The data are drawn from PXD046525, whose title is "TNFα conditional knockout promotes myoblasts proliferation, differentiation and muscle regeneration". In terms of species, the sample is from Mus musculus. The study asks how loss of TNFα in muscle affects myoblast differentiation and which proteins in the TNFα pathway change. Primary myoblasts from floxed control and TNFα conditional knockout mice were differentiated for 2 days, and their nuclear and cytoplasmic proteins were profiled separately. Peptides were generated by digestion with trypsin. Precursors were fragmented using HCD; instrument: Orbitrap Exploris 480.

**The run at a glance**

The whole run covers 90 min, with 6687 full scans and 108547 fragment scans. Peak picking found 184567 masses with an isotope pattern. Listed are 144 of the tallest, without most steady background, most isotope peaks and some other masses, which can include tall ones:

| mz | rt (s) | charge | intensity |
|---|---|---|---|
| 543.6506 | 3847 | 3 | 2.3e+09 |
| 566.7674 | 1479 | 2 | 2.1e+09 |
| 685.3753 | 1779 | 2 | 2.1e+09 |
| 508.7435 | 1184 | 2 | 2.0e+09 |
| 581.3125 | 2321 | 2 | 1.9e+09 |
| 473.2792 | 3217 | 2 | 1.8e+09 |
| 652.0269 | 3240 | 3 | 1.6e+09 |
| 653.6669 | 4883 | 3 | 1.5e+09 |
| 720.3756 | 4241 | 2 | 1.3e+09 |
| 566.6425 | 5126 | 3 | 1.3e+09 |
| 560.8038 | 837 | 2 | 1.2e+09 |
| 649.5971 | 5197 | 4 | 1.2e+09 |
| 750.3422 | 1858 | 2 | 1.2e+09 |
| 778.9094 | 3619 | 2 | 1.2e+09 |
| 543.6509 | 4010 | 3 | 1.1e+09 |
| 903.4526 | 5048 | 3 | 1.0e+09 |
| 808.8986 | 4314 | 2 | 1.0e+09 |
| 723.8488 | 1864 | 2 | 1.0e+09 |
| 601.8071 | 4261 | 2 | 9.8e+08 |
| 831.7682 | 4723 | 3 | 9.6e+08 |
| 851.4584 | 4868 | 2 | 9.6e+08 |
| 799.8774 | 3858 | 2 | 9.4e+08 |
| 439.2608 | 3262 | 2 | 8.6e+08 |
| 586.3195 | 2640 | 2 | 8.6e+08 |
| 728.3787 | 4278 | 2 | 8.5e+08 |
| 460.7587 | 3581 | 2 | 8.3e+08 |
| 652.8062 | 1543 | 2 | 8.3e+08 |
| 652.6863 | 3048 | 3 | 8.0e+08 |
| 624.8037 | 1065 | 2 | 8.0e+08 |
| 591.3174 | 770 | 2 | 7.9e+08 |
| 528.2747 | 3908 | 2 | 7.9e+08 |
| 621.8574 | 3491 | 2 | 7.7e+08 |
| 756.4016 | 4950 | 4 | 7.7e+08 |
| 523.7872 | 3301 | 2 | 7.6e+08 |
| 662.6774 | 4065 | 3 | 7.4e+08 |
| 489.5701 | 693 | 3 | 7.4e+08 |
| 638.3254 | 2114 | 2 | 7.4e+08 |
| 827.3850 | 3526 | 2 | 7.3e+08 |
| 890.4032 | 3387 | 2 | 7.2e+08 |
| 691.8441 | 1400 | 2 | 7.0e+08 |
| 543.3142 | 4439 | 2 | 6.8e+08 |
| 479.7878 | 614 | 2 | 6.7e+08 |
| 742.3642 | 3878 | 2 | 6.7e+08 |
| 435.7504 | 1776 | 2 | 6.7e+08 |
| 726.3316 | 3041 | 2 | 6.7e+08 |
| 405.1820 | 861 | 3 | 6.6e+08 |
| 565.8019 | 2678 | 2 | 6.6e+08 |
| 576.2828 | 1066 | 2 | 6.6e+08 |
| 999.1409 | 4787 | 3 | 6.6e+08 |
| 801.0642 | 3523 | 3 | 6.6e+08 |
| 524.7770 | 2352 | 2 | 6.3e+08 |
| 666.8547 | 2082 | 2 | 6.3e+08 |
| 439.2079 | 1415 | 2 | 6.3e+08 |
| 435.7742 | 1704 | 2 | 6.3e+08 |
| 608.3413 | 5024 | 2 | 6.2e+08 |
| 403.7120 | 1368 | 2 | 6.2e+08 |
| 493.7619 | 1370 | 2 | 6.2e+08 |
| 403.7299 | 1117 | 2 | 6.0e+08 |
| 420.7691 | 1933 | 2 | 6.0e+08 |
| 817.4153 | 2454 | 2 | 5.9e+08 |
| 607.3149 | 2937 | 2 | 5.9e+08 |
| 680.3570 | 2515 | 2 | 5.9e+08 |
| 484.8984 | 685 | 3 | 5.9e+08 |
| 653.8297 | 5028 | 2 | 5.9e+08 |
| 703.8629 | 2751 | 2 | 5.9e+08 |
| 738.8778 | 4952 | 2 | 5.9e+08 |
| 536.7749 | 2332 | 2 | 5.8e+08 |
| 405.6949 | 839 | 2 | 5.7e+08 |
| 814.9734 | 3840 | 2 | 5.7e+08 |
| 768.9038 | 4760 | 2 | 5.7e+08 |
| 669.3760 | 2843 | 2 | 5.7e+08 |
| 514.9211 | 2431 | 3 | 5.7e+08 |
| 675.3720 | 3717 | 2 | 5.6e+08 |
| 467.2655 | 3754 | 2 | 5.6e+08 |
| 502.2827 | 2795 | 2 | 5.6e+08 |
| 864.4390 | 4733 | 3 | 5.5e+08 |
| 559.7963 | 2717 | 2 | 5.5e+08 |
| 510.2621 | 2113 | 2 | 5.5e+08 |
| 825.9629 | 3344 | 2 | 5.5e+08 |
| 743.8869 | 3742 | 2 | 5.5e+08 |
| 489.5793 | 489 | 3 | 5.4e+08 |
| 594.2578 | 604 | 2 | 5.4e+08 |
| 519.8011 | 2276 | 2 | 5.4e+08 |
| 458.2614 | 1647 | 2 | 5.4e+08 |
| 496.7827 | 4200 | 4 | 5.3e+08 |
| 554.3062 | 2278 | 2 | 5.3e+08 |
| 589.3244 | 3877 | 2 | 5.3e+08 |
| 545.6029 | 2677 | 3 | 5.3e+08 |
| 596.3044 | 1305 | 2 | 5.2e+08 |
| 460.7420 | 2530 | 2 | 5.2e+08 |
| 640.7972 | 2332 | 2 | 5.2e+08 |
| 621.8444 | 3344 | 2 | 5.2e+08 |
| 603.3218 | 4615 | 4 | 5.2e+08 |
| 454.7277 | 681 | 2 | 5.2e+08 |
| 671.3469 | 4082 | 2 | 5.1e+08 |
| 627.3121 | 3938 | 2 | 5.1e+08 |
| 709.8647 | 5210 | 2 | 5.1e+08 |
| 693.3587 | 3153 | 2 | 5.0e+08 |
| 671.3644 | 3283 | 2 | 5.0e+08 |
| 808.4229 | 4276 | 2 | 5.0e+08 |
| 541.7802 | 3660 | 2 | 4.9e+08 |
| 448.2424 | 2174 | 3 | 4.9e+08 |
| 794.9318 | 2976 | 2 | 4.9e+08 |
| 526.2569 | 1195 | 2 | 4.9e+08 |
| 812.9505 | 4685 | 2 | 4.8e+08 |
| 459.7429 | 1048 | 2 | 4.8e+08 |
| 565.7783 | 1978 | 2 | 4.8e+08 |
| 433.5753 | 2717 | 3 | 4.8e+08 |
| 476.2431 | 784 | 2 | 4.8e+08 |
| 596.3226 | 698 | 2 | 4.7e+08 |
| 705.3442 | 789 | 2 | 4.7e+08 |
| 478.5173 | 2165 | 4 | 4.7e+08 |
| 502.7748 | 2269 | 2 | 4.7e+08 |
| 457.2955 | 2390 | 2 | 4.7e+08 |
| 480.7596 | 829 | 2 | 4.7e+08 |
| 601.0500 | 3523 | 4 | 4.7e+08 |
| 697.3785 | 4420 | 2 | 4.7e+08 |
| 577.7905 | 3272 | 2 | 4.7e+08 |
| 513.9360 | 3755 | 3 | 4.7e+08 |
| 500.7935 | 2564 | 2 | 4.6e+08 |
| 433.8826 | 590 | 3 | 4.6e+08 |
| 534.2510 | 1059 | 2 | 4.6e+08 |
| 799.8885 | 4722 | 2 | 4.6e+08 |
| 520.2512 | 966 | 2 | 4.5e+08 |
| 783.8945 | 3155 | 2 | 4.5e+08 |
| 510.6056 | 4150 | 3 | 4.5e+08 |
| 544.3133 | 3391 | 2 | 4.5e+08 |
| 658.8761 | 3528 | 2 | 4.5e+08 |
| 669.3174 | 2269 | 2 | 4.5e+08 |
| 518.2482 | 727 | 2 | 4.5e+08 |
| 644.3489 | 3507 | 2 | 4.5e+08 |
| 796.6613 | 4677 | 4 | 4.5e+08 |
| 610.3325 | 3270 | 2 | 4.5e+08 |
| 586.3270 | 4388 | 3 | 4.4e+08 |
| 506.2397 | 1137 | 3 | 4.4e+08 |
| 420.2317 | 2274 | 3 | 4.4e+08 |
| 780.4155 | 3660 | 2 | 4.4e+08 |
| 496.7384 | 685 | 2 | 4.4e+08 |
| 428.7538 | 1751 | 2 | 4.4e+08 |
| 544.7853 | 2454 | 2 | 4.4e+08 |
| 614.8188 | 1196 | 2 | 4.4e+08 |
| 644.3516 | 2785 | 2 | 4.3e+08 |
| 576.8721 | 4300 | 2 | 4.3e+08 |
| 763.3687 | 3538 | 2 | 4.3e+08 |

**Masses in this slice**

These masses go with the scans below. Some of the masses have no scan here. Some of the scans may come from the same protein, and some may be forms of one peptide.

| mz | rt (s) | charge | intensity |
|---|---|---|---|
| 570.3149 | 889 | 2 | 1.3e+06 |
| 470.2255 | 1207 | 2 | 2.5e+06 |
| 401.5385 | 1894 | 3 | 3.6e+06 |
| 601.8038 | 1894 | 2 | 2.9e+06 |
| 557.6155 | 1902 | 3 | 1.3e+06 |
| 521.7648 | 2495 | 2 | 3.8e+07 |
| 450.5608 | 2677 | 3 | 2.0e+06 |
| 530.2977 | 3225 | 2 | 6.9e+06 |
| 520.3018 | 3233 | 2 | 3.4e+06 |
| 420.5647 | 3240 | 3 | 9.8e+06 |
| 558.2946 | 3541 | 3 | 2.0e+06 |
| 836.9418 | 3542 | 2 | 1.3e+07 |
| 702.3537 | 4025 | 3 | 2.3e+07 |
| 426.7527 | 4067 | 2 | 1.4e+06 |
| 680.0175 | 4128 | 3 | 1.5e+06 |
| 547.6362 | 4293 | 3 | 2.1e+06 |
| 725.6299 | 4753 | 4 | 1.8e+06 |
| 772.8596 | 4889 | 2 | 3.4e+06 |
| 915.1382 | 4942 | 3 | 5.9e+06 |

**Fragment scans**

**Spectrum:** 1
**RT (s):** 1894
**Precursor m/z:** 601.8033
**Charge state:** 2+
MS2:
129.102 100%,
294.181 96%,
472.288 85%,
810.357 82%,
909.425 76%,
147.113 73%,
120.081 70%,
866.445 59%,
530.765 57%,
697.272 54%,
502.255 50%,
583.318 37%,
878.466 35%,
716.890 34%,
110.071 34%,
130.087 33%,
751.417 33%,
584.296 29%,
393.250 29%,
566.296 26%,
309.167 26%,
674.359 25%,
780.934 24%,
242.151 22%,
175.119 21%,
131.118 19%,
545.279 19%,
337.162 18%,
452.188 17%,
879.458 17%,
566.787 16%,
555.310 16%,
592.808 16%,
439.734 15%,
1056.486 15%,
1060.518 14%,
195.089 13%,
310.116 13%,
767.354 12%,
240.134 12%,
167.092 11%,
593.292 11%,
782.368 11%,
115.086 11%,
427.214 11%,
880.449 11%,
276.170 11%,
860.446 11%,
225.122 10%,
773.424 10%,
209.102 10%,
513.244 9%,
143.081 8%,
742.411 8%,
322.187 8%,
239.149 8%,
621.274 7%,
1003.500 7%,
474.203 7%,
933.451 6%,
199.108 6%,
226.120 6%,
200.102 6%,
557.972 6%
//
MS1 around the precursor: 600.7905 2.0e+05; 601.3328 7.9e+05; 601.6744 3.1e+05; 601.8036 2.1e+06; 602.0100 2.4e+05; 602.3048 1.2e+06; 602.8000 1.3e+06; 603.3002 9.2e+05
Peptide: AAGHDGGMIVFK
Posterior probability: 0.99
Competing matches: none
From: Coatomer subunit alpha (Copa, Q8CIE6)
Ions assigned:
110.071 → imm(H)
115.086 → a2
120.081 → imm(F)
129.102 → y1-H2O
130.087 → y1-NH3
143.081 → b2
147.113 → y1
167.092 → GH-CO internal
195.089 → GH internal
200.102 → b3
276.170 → y2-H2O
294.181 → y2
309.167 → a4
310.116 → GHD internal
337.162 → b4
393.250 → y3
452.188 → b5
502.255 → y9²⁺
530.765 → y10²⁺
593.292 → prec-NH3²⁺
697.272 → b8
751.417 → y7
810.357 → b9
866.445 → y8
909.425 → b10
1003.500 → y9
1056.486 → b11
1060.518 → y10

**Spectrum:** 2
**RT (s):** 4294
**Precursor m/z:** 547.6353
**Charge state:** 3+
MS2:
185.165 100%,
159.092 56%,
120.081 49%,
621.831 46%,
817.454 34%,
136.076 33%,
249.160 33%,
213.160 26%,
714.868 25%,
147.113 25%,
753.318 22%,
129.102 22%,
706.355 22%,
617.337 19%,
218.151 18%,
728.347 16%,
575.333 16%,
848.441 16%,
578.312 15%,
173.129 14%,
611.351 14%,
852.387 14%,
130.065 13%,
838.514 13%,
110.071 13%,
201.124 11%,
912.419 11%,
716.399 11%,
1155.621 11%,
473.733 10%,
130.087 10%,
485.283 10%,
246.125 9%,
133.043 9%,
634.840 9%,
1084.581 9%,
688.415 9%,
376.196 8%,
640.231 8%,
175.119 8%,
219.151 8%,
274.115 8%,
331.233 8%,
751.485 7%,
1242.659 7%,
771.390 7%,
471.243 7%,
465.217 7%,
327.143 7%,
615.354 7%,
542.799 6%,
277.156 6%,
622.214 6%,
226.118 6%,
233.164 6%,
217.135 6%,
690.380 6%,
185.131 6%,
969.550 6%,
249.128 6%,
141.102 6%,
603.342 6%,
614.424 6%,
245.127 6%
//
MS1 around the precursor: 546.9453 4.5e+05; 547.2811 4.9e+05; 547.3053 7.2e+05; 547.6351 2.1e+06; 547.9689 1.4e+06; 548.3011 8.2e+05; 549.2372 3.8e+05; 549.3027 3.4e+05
Peptide: VIWSADMSHVALLAK
Posterior probability: 0.99
Competing matches: none
From: Coatomer subunit alpha (Copa, Q8CIE6)
Ions assigned:
110.071 → imm(H)
129.102 → y1-H2O
130.087 → y1-NH3
147.113 → y1
159.092 → imm(W)
185.165 → a2
201.124 → y2-NH3
213.160 → b2
218.151 → y2
331.233 → y3
485.283 → y9²⁺
542.799 → y10²⁺
578.312 → y11²⁺
614.424 → y6
621.831 → y12²⁺
706.355 → y13-NH3²⁺
714.868 → y13²⁺
751.485 → y7
838.514 → y8
969.550 → y9
1084.581 → y10
1155.621 → y11
1242.659 → y12

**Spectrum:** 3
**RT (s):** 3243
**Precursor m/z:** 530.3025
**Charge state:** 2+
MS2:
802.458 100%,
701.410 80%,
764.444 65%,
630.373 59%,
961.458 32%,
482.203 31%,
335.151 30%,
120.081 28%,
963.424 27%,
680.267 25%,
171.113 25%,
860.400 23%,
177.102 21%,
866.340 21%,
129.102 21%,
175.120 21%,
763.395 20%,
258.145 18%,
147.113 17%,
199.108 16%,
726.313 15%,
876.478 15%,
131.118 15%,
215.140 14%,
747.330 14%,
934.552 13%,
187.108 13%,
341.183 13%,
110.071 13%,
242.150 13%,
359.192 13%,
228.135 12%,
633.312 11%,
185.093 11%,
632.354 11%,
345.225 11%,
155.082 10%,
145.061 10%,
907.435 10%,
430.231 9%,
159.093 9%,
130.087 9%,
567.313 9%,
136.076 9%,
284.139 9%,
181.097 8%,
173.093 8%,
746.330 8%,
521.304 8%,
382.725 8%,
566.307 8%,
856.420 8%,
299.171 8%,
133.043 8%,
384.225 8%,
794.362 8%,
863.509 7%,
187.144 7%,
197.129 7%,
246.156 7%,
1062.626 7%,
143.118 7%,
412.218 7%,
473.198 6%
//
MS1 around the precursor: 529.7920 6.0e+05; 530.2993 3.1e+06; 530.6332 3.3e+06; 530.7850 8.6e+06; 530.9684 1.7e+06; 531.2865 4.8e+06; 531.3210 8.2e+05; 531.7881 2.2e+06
Peptide: SGLTAVWVAR
Posterior probability: 0.99
Competing matches: none
From: Coatomer subunit alpha (Copa, Q8CIE6)
Ions assigned:
145.061 → b2
159.093 → imm(W)
175.120 → y1
246.156 → y2
258.145 → b3
341.183 → b4-H2O
345.225 → y3
359.192 → b4
412.218 → b5-H2O
430.231 → b5
630.373 → y5
701.410 → y6
802.458 → y7

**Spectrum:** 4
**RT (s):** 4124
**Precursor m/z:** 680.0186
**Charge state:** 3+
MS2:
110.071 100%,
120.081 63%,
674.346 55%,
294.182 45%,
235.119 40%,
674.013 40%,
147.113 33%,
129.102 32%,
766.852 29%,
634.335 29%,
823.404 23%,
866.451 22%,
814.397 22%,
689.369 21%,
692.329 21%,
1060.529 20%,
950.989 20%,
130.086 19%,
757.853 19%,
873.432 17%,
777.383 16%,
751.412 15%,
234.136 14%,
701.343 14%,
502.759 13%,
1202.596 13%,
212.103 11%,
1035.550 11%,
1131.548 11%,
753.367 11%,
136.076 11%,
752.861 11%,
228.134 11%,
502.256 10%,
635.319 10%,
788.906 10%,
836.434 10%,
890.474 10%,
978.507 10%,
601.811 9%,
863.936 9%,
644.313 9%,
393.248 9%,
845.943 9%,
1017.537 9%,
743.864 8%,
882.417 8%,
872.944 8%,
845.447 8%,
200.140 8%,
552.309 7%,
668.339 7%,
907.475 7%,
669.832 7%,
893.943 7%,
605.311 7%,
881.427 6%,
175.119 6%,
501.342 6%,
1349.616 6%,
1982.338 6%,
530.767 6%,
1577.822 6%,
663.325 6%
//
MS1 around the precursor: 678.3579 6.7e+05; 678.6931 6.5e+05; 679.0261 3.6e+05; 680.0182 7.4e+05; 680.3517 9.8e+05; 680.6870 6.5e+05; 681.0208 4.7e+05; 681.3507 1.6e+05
Against scan 1, the neutral mass is about 835.44 Da heavier. Recurring here: that scan's y1, y2, y3, y7, y8, y9²⁺, y10 and y10²⁺. Moved by the same mass: that scan's b2 to 978.507 (b9 here), b3 to 1035.550 (b10 here).
Peptide: HPNLNLFAAGHDGGMIVFK
Posterior probability: 0.99
Competing matches: none
From: Coatomer subunit alpha (Copa, Q8CIE6)
Ions assigned:
110.071 → imm(H)
120.081 → imm(F)
129.102 → y1-H2O
130.086 → y1-NH3
147.113 → y1
200.140 → NL-CO internal
212.103 → PN internal
228.134 → NL internal
235.119 → b2
294.182 → y2
393.248 → y3
502.256 → y9²⁺
530.767 → y10²⁺
601.811 → y12²⁺
635.319 → b12-H2O²⁺
644.313 → b12²⁺
674.013 → prec-H2O³⁺
674.346 → prec-NH3³⁺
689.369 → b6
692.329 → b14-H2O²⁺
701.343 → b14²⁺
751.412 → y7
757.853 → b15-H2O²⁺
766.852 → b15²⁺
788.906 → y15²⁺
814.397 → b16-H2O²⁺
823.404 → b16²⁺
836.434 → b7
845.447 → y16²⁺
845.943 → y16²⁺ M+1
863.936 → b17-H2O²⁺
866.451 → y8
872.944 → b17²⁺
893.943 → y17-NH3²⁺
907.475 → b8
950.989 → y18²⁺
978.507 → b9
1017.537 → b10-H2O
1035.550 → b10
1060.529 → y10
1131.548 → y11
1202.596 → y12

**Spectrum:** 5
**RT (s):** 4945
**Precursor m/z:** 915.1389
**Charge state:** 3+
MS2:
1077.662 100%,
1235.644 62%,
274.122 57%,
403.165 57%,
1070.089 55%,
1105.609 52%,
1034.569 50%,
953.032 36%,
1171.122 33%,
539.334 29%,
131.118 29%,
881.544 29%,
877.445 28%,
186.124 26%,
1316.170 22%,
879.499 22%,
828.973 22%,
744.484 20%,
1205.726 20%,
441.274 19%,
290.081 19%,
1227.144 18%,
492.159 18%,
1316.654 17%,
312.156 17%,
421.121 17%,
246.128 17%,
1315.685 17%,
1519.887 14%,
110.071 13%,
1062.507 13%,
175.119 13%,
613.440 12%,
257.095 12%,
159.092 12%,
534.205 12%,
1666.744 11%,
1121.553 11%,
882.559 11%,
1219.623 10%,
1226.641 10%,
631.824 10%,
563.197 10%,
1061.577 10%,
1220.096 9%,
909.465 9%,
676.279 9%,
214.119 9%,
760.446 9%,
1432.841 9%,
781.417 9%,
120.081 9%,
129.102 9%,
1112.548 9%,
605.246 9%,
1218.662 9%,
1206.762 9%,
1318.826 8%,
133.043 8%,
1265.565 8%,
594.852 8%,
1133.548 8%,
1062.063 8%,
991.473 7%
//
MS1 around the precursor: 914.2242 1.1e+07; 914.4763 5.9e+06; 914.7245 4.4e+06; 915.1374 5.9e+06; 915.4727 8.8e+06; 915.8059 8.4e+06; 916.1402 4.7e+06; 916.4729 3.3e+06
Peptide: IC[Carbamidomethyl]EMAAYFTHSNLQPVHMILVLR
Posterior probability: 0.99
Competing matches: none
From: Coatomer subunit alpha (Copa, Q8CIE6)
Ions assigned:
110.071 → imm(H)
120.081 → imm(F)
133.043 → imm(C(cam))
175.119 → y1
246.128 → a2
274.122 → b2
290.081 → C[Carbamidomethyl]E internal
403.165 → b3
421.121 → C[Carbamidomethyl]EM internal
441.274 → y7²⁺
492.159 → C[Carbamidomethyl]EMA internal
534.205 → b4
539.334 → y9²⁺
594.852 → y10-NH3²⁺
605.246 → b5
613.440 → y5
676.279 → b6
744.484 → y6
760.446 → y13²⁺
828.973 → y14²⁺
877.445 → y22³⁺
879.499 → y15²⁺
881.544 → y7
909.465 → prec-NH3³⁺
953.032 → y16²⁺
991.473 → b17-H2O²⁺
1034.569 → y17²⁺
1061.577 → y18-NH3²⁺
1070.089 → y18²⁺
1077.662 → y9
1105.609 → y19²⁺
1171.122 → y20²⁺
1205.726 → y10
1220.096 → b21-NH3²⁺
1226.641 → y21-H2O²⁺
1227.144 → y21-NH3²⁺
1235.644 → y21²⁺
1432.841 → y12
1519.887 → y13
1666.744 → b14

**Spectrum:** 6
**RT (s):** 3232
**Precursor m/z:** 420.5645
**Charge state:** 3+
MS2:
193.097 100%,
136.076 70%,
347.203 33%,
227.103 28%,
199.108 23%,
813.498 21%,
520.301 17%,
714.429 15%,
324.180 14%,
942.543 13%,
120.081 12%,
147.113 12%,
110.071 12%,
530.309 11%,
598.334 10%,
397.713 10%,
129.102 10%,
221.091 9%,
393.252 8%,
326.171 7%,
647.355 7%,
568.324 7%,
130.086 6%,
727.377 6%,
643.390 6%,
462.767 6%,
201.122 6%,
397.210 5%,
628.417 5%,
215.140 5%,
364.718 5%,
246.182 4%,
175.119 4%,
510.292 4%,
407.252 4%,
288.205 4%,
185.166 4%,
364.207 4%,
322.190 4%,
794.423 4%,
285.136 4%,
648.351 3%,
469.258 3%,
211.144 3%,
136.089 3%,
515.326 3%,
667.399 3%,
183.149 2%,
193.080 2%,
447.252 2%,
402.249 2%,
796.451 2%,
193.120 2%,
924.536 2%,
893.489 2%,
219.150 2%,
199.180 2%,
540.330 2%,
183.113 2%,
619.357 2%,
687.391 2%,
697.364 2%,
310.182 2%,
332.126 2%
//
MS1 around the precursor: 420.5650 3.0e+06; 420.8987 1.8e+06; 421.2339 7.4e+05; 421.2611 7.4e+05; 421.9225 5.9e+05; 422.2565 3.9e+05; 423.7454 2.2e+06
Peptide: GYPEVALHFVK
Posterior probability: 0.99
Competing matches: none
From: Coatomer subunit alpha (Copa, Q8CIE6)
Ions assigned:
110.071 → imm(H)
120.081 → imm(F)
129.102 → y1-H2O
130.086 → y1-NH3
136.076 → imm(Y)
147.113 → y1
193.097 → a2
199.108 → PE-CO internal
221.091 → b2
227.103 → PE internal
246.182 → y2
285.136 → HF internal
322.190 → ALH internal
326.171 → PEV internal
347.203 → y9³⁺
393.252 → y3
397.210 → PEVA internal
407.252 → y7²⁺
462.767 → y8-H2O²⁺
469.258 → ALHF internal
510.292 → PEVAL internal
520.301 → y9²⁺
530.309 → y4
643.390 → y5
647.355 → PEVALH internal
714.429 → y6
813.498 → y7
924.536 → y8-H2O
942.543 → y8

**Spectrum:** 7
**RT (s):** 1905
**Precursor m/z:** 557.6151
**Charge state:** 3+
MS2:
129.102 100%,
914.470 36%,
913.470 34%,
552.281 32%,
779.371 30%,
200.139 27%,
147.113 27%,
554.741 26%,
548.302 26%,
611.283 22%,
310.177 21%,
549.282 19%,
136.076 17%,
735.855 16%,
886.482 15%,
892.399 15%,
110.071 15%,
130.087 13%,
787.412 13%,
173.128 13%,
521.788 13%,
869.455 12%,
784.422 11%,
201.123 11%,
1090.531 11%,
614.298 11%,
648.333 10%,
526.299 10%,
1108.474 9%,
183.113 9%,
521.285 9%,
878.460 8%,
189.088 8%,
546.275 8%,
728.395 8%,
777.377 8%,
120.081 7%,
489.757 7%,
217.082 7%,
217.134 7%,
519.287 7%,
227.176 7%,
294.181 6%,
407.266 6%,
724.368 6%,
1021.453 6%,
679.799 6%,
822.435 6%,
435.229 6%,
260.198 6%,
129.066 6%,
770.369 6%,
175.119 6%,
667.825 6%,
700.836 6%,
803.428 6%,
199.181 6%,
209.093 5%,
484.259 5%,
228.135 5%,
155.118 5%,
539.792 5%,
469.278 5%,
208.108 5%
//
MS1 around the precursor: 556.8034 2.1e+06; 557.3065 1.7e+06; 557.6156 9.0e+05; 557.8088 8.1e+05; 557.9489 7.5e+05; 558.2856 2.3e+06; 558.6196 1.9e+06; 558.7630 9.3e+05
Peptide: LSAATHGLDEEAESLK
Posterior probability: 0.90
Competing matches: none
From: Coatomer subunit alpha (Copa, Q8CIE6)
Ions assigned:
110.071 → imm(H)
129.102 → y1-H2O
130.087 → y1-NH3
147.113 → y1
173.128 → a2
183.113 → b2-H2O
201.123 → b2
260.198 → y2
614.298 → y11²⁺
735.855 → y14²⁺
770.369 → y15-H2O²⁺
779.371 → y15²⁺
1090.531 → y10

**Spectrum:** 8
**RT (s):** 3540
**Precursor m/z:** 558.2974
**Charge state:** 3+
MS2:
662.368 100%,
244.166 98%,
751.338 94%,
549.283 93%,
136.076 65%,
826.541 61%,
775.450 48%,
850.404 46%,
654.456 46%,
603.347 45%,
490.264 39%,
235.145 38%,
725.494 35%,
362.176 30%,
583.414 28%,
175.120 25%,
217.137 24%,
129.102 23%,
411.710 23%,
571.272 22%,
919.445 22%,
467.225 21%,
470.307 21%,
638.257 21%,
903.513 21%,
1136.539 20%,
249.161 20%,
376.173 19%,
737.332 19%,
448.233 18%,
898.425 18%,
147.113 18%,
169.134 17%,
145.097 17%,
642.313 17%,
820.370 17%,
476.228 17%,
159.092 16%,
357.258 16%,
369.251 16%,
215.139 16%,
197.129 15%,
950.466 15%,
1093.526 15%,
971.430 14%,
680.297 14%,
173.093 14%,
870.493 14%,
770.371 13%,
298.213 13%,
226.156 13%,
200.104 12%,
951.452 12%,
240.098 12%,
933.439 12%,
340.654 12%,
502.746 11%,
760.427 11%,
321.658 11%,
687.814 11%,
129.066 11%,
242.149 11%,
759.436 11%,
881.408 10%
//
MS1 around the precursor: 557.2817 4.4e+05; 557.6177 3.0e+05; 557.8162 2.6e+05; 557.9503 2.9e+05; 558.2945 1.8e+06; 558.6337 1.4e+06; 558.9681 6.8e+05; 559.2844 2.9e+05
Peptide: QEIAEAQQLITIC[Carbamidomethyl]R
Posterior probability: 0.99
Competing matches: none
From: Coatomer subunit alpha (Copa, Q8CIE6)
Ions assigned:
175.120 → y1
240.098 → b2-H2O
448.233 → y3
549.283 → y4
571.272 → b5
642.313 → b6
662.368 → y5
770.371 → b7
775.450 → y6
881.408 → b8-NH3
898.425 → b8
903.513 → y7
Apparently also in the isolation window: AHFNLDESGVLSLDR [z=3] - y4 490.264, y5 603.347, y7 759.436, b9 971.430

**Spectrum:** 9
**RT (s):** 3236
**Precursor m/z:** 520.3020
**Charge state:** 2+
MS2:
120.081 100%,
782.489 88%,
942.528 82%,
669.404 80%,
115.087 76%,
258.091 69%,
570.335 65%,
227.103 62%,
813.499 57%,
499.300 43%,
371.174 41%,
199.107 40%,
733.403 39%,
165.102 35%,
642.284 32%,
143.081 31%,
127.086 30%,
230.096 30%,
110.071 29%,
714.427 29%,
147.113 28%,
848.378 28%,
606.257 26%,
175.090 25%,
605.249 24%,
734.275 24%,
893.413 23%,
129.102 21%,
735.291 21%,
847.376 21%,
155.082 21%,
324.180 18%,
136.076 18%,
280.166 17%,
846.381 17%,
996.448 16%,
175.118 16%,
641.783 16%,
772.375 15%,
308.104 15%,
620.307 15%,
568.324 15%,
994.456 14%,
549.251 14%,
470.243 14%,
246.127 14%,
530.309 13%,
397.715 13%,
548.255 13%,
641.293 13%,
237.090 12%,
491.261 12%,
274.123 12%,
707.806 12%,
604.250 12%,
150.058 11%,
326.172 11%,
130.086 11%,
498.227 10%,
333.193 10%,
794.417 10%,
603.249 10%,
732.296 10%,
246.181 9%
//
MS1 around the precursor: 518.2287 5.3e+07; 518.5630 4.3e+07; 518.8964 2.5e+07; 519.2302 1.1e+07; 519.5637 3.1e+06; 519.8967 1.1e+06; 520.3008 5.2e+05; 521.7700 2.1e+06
Relative to scan 6, the neutral mass is about 220.08 Da lighter. The peaks in common include scan 6's y1, y2, y4, y6, y7 and y8.
Peptide: PEVALHFVK
Posterior probability: 0.99
Competing matches: none
From: Coatomer subunit alpha (Copa, Q8CIE6)
Ions assigned:
110.071 → imm(H)
120.081 → imm(F)
129.102 → y1-H2O
130.086 → y1-NH3
147.113 → y1
199.107 → a2
227.103 → b2
246.181 → y2
324.180 → b6²⁺
326.172 → b3
397.715 → b7²⁺
530.309 → y4
714.427 → y6
794.417 → b7
813.499 → y7
942.528 → y8

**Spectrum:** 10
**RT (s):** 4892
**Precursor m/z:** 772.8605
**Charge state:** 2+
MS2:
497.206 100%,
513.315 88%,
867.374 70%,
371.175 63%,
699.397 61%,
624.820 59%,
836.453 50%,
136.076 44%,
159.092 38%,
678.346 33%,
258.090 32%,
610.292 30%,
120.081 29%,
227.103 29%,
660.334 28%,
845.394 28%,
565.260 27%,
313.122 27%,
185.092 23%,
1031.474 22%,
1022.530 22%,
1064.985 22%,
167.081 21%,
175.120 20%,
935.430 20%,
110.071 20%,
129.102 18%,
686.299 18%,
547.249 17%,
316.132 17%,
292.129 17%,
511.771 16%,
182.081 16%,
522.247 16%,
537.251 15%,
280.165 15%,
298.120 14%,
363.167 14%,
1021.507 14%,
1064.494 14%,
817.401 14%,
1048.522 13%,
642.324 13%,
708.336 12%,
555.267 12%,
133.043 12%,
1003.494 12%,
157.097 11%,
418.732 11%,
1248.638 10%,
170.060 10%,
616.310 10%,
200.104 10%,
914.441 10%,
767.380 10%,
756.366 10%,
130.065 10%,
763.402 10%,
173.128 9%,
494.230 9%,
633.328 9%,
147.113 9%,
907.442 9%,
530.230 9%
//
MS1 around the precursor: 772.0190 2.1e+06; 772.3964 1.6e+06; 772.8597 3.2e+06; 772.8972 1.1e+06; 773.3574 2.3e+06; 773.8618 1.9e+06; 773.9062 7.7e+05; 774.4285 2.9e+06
Peptide: TTYQALPC[Carbamidomethyl]LPSMY
Posterior probability: 0.99
Competing matches: none
From: Coatomer subunit alpha (Copa, Q8CIE6)
Ions assigned:
133.043 → imm(C(cam))
136.076 → imm(Y)
182.081 → y1
185.092 → b2-H2O
298.120 → PSM-H2O internal
313.122 → y2
316.132 → PSM internal
363.167 → YQA internal
371.175 → LPC[Carbamidomethyl] internal
494.230 → b4
497.206 → y4
547.249 → b5-H2O
565.260 → b5
610.292 → y5
660.334 → b6-H2O
678.346 → b6
686.299 → PC[Carbamidomethyl]LPSM internal
867.374 → y7
935.430 → b8
1048.522 → b9

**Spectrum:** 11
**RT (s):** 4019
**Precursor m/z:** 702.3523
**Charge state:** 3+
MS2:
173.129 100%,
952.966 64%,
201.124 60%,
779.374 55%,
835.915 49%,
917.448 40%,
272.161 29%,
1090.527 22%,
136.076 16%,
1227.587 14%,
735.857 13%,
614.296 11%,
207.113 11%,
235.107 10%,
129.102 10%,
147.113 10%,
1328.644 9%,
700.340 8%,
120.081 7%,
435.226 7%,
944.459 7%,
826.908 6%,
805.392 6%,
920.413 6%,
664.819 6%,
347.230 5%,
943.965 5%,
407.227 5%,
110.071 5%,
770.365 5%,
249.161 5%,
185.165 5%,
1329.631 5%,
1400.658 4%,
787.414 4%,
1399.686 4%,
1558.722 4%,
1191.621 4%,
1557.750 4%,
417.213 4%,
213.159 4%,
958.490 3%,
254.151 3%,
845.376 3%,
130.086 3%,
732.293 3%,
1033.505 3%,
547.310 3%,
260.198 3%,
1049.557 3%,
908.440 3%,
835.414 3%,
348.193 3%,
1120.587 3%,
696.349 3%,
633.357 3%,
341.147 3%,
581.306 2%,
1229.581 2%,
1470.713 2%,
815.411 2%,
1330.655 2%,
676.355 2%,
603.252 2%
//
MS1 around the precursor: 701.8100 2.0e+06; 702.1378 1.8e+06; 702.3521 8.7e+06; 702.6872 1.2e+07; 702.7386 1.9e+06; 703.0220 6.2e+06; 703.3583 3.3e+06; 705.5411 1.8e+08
Relative to scan 7, this peptide measures about 434.21 Da heavier. Shared peaks include scan 7's y1, y2, y10, y11²⁺, y14²⁺ and y15²⁺.
Peptide: SLAYLSAATHGLDEEAESLK
Posterior probability: 0.99
Competing matches: none
From: Coatomer subunit alpha (Copa, Q8CIE6)
Ions assigned:
110.071 → imm(H)
129.102 → y1-H2O
130.086 → y1-NH3
136.076 → imm(Y)
147.113 → y1
173.129 → a2
201.124 → b2
207.113 → AY-CO internal
235.107 → AY internal
254.151 → b3-H2O
260.198 → y2
272.161 → b3
347.230 → y3
348.193 → LAY internal
407.227 → a4
417.213 → b4-H2O
435.226 → b4
547.310 → y5
614.296 → y11²⁺
664.819 → y12²⁺
676.355 → y6
696.349 → prec-H2O³⁺
700.340 → y13²⁺
735.857 → y14²⁺
770.365 → y15-H2O²⁺
779.374 → y15²⁺
805.392 → y7
826.908 → y16-H2O²⁺
835.915 → y16²⁺
908.440 → y17-H2O²⁺
917.448 → y17²⁺
920.413 → y8
943.965 → y18-H2O²⁺
944.459 → y18-NH3²⁺
952.966 → y18²⁺
1033.505 → y9
1090.527 → y10
1227.587 → y11
1328.644 → y12
1399.686 → y13
1470.713 → y14
1557.750 → y15
Apparently also in the isolation window: IVAATLSDPELFK [z=2] - b2 213.159, y5 633.357, y9 1049.557, y10 1120.587, y11 1191.621

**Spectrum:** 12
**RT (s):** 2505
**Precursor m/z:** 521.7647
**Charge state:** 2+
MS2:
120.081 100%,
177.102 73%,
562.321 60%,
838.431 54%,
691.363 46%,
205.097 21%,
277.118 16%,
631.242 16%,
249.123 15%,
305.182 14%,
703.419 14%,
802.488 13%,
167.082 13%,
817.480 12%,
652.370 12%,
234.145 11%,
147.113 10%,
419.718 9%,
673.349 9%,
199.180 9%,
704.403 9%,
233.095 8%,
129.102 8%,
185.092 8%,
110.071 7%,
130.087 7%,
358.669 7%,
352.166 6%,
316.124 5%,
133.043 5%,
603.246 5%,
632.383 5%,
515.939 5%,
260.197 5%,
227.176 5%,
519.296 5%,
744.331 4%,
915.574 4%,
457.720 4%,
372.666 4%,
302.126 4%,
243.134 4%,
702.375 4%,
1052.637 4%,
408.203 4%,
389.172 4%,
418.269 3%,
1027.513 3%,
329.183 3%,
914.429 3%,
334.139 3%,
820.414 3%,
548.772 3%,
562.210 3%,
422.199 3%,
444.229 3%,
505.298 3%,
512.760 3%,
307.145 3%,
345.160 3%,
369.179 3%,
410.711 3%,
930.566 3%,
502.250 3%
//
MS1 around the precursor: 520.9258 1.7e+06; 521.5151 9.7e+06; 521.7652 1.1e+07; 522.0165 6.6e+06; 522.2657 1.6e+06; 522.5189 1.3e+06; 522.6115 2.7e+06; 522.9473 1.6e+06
Peptide: GFFEGSIASK
Posterior probability: 0.99
Competing matches: none
From: Coatomer subunit alpha (Copa, Q8CIE6)
Ions assigned:
120.081 → imm(F)
129.102 → y1-H2O
130.087 → y1-NH3
147.113 → y1
177.102 → a2
205.097 → b2
234.145 → y2
249.123 → FE-CO internal
277.118 → FE internal
305.182 → y3
329.183 → GSIA internal
334.139 → FEG internal
352.166 → b3
410.711 → y8-H2O²⁺
418.269 → y4
419.718 → y8²⁺
505.298 → y5
512.760 → prec-H2O²⁺
562.321 → y6
673.349 → y7-H2O
691.363 → y7
820.414 → y8-H2O
838.431 → y8
Apparently also in the isolation window: EMGGHHIVALC[Carbamidomethyl]VLK [z=3] - y2 260.197, y4 519.296, y5 632.383, y6 703.419, y7 802.488, y8 915.574

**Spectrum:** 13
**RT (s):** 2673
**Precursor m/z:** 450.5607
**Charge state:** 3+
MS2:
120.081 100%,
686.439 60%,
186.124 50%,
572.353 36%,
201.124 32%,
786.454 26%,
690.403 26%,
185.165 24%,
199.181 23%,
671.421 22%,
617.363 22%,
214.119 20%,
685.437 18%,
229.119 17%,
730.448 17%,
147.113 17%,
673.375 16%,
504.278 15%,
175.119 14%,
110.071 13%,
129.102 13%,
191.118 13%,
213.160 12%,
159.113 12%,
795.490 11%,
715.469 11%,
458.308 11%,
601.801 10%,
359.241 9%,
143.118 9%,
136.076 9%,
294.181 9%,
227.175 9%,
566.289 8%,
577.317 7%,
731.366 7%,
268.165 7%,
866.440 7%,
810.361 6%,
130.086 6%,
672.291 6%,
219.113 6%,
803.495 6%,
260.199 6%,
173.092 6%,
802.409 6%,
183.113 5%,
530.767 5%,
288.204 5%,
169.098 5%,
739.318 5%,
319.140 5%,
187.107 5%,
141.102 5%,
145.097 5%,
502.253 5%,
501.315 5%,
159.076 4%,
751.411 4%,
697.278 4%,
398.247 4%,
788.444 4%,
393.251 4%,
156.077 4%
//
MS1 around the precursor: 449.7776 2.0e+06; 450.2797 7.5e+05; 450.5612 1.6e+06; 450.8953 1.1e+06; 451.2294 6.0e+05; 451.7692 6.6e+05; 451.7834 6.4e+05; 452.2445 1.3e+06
Against scan 1, the neutral mass is about 147.07 Da heavier. The peaks in common include scan 1's y1, y2, y3, y7, y8, y9²⁺ and y10²⁺.
Peptide: FAAGHDGGMIVFK
Posterior probability: 0.99
Competing matches: none
From: Coatomer subunit alpha (Copa, Q8CIE6)
Ions assigned:
110.071 → imm(H)
120.081 → imm(F)
129.102 → y1-H2O
130.086 → y1-NH3
147.113 → y1
191.118 → a2
219.113 → b2
294.181 → y2
393.251 → y3
502.253 → y9²⁺
530.767 → y10²⁺
566.289 → y11²⁺
601.801 → y12²⁺
751.411 → y7
866.440 → y8

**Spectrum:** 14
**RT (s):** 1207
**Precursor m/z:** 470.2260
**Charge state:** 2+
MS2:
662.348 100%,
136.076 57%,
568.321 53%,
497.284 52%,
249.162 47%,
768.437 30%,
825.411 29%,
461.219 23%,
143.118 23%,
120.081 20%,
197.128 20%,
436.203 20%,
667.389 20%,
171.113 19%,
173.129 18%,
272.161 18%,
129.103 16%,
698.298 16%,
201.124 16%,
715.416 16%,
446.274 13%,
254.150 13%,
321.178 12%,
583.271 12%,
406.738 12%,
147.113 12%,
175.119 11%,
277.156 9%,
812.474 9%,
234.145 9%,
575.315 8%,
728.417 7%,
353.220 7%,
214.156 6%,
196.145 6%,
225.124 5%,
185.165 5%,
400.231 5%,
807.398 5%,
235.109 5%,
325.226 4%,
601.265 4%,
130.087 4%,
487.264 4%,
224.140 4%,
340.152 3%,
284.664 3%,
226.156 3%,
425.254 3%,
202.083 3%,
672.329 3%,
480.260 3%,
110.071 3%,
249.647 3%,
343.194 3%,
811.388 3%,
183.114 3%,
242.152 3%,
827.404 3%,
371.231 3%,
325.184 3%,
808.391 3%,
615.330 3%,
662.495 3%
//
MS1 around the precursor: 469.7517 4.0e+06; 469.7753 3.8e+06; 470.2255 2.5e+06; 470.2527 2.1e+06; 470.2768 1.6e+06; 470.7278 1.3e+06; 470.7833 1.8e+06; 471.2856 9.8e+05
Peptide: QLDFN[Deamidated]SSK
Posterior probability: 0.99
Competing matches: none
From: Coatomer subunit alpha (Copa, Q8CIE6)
Ions assigned:
120.081 → imm(F)
129.103 → y1-H2O
130.087 → y1-NH3
147.113 → y1
214.156 → a2
224.140 → b2-H2O
225.124 → b2-NH3
234.145 → y2
242.152 → b2
321.178 → y3
340.152 → b3-NH3
436.203 → y4
461.219 → prec-H2O²⁺
583.271 → y5
601.265 → b5-H2O
698.298 → y6
811.388 → y7

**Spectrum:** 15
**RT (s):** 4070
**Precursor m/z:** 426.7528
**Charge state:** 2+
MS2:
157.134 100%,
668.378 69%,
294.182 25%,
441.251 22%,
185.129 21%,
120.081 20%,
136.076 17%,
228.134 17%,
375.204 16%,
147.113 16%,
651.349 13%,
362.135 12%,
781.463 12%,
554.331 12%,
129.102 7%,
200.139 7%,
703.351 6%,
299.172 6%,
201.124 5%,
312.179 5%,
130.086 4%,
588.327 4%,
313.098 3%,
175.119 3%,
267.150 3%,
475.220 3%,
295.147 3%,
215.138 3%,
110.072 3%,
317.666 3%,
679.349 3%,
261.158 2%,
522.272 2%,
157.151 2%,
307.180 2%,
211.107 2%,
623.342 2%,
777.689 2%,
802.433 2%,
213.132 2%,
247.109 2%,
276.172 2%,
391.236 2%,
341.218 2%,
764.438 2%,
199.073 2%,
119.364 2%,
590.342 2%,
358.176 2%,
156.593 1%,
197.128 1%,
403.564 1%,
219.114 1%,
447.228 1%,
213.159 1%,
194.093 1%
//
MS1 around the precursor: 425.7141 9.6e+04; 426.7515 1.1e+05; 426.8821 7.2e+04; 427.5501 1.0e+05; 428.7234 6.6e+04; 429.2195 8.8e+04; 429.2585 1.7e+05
Peptide: ALNLFFK
Posterior probability: 0.99
Competing matches: none
From: Coatomer subunit alpha (Copa, Q8CIE6)
Ions assigned:
120.081 → imm(F)
129.102 → y1-H2O
130.086 → y1-NH3
147.113 → y1
157.134 → a2
185.129 → b2
200.139 → LN-CO internal
228.134 → LN internal
261.158 → LF internal
267.150 → FF-CO internal
276.172 → y2-H2O
294.182 → y2
295.147 → FF internal
299.172 → b3
341.218 → LNL internal
375.204 → NLF internal
391.236 → y6²⁺
441.251 → y3
522.272 → NLFF internal
554.331 → y4
651.349 → y5-NH3
668.378 → y5
764.438 → y6-NH3
781.463 → y6

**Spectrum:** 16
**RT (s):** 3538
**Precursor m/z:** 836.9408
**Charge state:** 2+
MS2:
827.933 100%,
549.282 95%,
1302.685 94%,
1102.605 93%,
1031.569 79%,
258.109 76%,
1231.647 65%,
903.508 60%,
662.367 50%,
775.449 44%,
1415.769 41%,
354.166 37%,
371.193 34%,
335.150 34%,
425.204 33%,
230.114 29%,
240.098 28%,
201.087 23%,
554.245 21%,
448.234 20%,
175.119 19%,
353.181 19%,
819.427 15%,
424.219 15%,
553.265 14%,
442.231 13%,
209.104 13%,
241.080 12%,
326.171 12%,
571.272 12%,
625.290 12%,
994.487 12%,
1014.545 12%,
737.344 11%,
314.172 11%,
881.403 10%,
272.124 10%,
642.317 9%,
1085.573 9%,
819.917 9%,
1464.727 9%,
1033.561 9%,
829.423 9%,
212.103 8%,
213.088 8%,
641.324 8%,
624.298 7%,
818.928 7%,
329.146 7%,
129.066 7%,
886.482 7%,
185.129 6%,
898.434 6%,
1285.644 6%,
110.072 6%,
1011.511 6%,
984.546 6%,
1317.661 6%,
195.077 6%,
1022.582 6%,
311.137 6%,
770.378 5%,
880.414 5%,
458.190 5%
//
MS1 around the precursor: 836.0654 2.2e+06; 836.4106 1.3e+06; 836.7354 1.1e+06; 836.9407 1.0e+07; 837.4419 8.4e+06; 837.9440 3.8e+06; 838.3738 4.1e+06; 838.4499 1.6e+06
The same neutral mass as scan 8, in a different charge state and at about the same time. Recurring here: scan 8's b5, b8, y1, y3, y4, y5, y6 and y7.
Peptide: QEIAEAQQLITIC[Carbamidomethyl]R
Posterior probability: 0.99
Competing matches: none
From: Coatomer subunit alpha (Copa, Q8CIE6)
Ions assigned:
175.119 → y1
185.129 → IA internal
201.087 → AE internal
230.114 → a2
240.098 → b2-H2O
241.080 → b2-NH3
258.109 → b2
272.124 → AEA internal
311.137 → EAQ-H2O internal
314.172 → EIA internal
329.146 → EAQ internal
335.150 → y2
353.181 → b3-H2O
354.166 → b3-NH3
371.193 → b3
424.219 → b4-H2O
425.204 → b4-NH3
442.231 → b4
448.234 → y3
549.282 → y4
553.265 → b5-H2O
554.245 → b5-NH3
571.272 → b5
624.298 → b6-H2O
662.367 → y5
775.449 → y6
827.933 → prec-H2O²⁺
880.414 → b8-H2O
881.403 → b8-NH3
886.482 → y7-NH3
898.434 → b8
903.508 → y7
994.487 → b9-NH3
1011.511 → b9
1014.545 → y8-NH3
1031.569 → y8
1085.573 → y9-NH3
1102.605 → y9
1231.647 → y10
1302.685 → y11
1415.769 → y12

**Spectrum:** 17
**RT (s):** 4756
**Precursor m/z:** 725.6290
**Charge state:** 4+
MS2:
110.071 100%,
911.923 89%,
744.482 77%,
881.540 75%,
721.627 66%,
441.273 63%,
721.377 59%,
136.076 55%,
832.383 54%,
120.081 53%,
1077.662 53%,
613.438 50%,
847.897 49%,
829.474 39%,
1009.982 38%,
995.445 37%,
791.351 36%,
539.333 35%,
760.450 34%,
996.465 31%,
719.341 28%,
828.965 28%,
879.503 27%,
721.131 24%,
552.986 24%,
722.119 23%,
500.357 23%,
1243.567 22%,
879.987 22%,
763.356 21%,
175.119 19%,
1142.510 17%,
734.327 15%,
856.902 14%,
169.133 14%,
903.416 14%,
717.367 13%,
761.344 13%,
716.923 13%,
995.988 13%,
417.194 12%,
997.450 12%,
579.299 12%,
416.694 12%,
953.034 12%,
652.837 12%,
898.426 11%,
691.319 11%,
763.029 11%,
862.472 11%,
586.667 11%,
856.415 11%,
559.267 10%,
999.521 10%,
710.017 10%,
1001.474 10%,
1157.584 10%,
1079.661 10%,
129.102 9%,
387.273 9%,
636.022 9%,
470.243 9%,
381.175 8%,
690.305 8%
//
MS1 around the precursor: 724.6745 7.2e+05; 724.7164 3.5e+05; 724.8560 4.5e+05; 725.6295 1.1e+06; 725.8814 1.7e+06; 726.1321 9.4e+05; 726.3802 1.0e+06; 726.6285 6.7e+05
Against scan 5, this peptide measures about 156.09 Da heavier. Recurring here: scan 5's y7, y7²⁺, y9, y9²⁺, y13²⁺, y14²⁺, y15²⁺ and y16²⁺. Shifted by that mass: scan 5's b3 to 559.267 (b4 here), b4 to 690.305 (b5 here), b5 to 761.344 (b6 here), b6 to 832.383 (b7 here).
Peptide: RIC[Carbamidomethyl]EMAAYFTHSNLQPVHMILVLR
Posterior probability: 0.99
Competing matches: none
From: Coatomer subunit alpha (Copa, Q8CIE6)
Ions assigned:
110.071 → imm(H)
120.081 → imm(F)
136.076 → imm(Y)
175.119 → y1
381.175 → b6²⁺
387.273 → y3
416.694 → b7²⁺
417.194 → b7²⁺ M+1
441.273 → y7²⁺
500.357 → y4
539.333 → y9²⁺
552.986 → y14³⁺
559.267 → b4
586.667 → y15³⁺
613.438 → y5
690.305 → b5
716.923 → y12²⁺
719.341 → b18³⁺
721.131 → prec-H2O⁴⁺
721.377 → prec-NH3⁴⁺
721.627 → prec-NH3⁴⁺ M+1
734.327 → b12²⁺
744.482 → y6
760.450 → y13²⁺
761.344 → b6
763.029 → b19³⁺
763.356 → b19³⁺ M+1
791.351 → b13²⁺
828.965 → y14²⁺
832.383 → b7
847.897 → b14²⁺
879.503 → y15²⁺
881.540 → y7
903.416 → b15-NH3²⁺
911.923 → b15²⁺
953.034 → y16²⁺
995.445 → b8
1001.474 → b17-NH3²⁺
1009.982 → b17²⁺
1077.662 → y9
1142.510 → b9
1243.567 → b10

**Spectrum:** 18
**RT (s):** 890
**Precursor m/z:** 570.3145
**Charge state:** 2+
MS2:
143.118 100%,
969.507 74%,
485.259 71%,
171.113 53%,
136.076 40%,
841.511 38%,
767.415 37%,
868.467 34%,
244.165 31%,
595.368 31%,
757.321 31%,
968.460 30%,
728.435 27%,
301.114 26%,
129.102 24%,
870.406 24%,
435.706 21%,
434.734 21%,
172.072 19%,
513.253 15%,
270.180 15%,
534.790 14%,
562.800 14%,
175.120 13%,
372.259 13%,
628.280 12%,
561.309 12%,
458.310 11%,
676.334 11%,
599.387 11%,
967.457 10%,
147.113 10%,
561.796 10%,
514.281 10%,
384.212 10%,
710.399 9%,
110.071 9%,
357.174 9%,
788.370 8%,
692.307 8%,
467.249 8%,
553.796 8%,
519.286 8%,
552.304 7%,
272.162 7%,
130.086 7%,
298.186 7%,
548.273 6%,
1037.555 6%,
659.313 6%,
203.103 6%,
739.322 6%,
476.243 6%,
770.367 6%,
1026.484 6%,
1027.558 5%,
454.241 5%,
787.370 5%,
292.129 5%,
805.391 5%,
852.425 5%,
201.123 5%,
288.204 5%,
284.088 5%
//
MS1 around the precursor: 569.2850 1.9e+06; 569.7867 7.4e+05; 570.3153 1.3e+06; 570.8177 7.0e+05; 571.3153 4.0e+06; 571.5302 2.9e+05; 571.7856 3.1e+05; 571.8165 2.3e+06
Peptide: AVTTGDHGIIR
Posterior probability: 0.99
Competing matches: none
From: Coatomer subunit alpha (Copa, Q8CIE6)
Ions assigned:
110.071 → imm(H)
143.118 → a2
171.113 → b2
175.120 → y1
201.123 → VT internal
203.103 → TT internal
244.165 → a3
272.162 → b3
288.204 → y2
298.186 → y5²⁺
384.212 → y7²⁺
434.734 → y8²⁺
458.310 → y4
485.259 → y9²⁺
534.790 → y10²⁺
561.309 → prec-H2O²⁺
561.796 → prec-NH3²⁺
595.368 → y5
710.399 → y6
767.415 → y7
852.425 → b9
868.467 → y8
969.507 → y9

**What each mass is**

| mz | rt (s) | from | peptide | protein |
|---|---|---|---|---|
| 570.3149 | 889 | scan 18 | AVTTGDHGIIR | Copa |
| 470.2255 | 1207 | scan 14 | QLDFN[Deamidated]SSK | Copa |
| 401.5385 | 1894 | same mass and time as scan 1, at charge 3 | AAGHDGGMIVFK | Copa |
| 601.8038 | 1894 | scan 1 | AAGHDGGMIVFK | Copa |
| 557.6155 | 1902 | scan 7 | LSAATHGLDEEAESLK | Copa |
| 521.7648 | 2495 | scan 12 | GFFEGSIASK | Copa |
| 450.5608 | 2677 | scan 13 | FAAGHDGGMIVFK | Copa |
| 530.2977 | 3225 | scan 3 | SGLTAVWVAR | Copa |
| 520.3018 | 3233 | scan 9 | PEVALHFVK | Copa |
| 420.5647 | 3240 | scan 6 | GYPEVALHFVK | Copa |
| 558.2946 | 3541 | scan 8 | QEIAEAQQLITIC[Carbamidomethyl]R | Copa |
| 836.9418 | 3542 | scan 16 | QEIAEAQQLITIC[Carbamidomethyl]R | Copa |
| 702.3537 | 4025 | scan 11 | SLAYLSAATHGLDEEAESLK | Copa |
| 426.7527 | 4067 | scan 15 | ALNLFFK | Copa |
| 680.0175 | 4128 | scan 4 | HPNLNLFAAGHDGGMIVFK | Copa |
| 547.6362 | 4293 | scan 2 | VIWSADMSHVALLAK | Copa |
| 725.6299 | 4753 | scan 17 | RIC[Carbamidomethyl]EMAAYFTHSNLQPVHMILVLR | Copa |
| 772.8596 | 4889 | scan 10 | TTYQALPC[Carbamidomethyl]LPSMY | Copa |
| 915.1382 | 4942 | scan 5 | IC[Carbamidomethyl]EMAAYFTHSNLQPVHMILVLR | Copa |

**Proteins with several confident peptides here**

- Scans 1, 2, 3, 4, 5, 6, 7, 8, 9, 10, 11, 12, 13, 14, 15, 16, 17 and 18: 17 peptides of Coatomer subunit alpha (Copa, Q8CIE6). These scans cover residues 300-318, 343-350, 414-423, 494-508, 552-562, 633-643, 756-775, 816-825, 968-980, 1045-1058, 1083-1106 and 1108-1114 of its 1224 residues.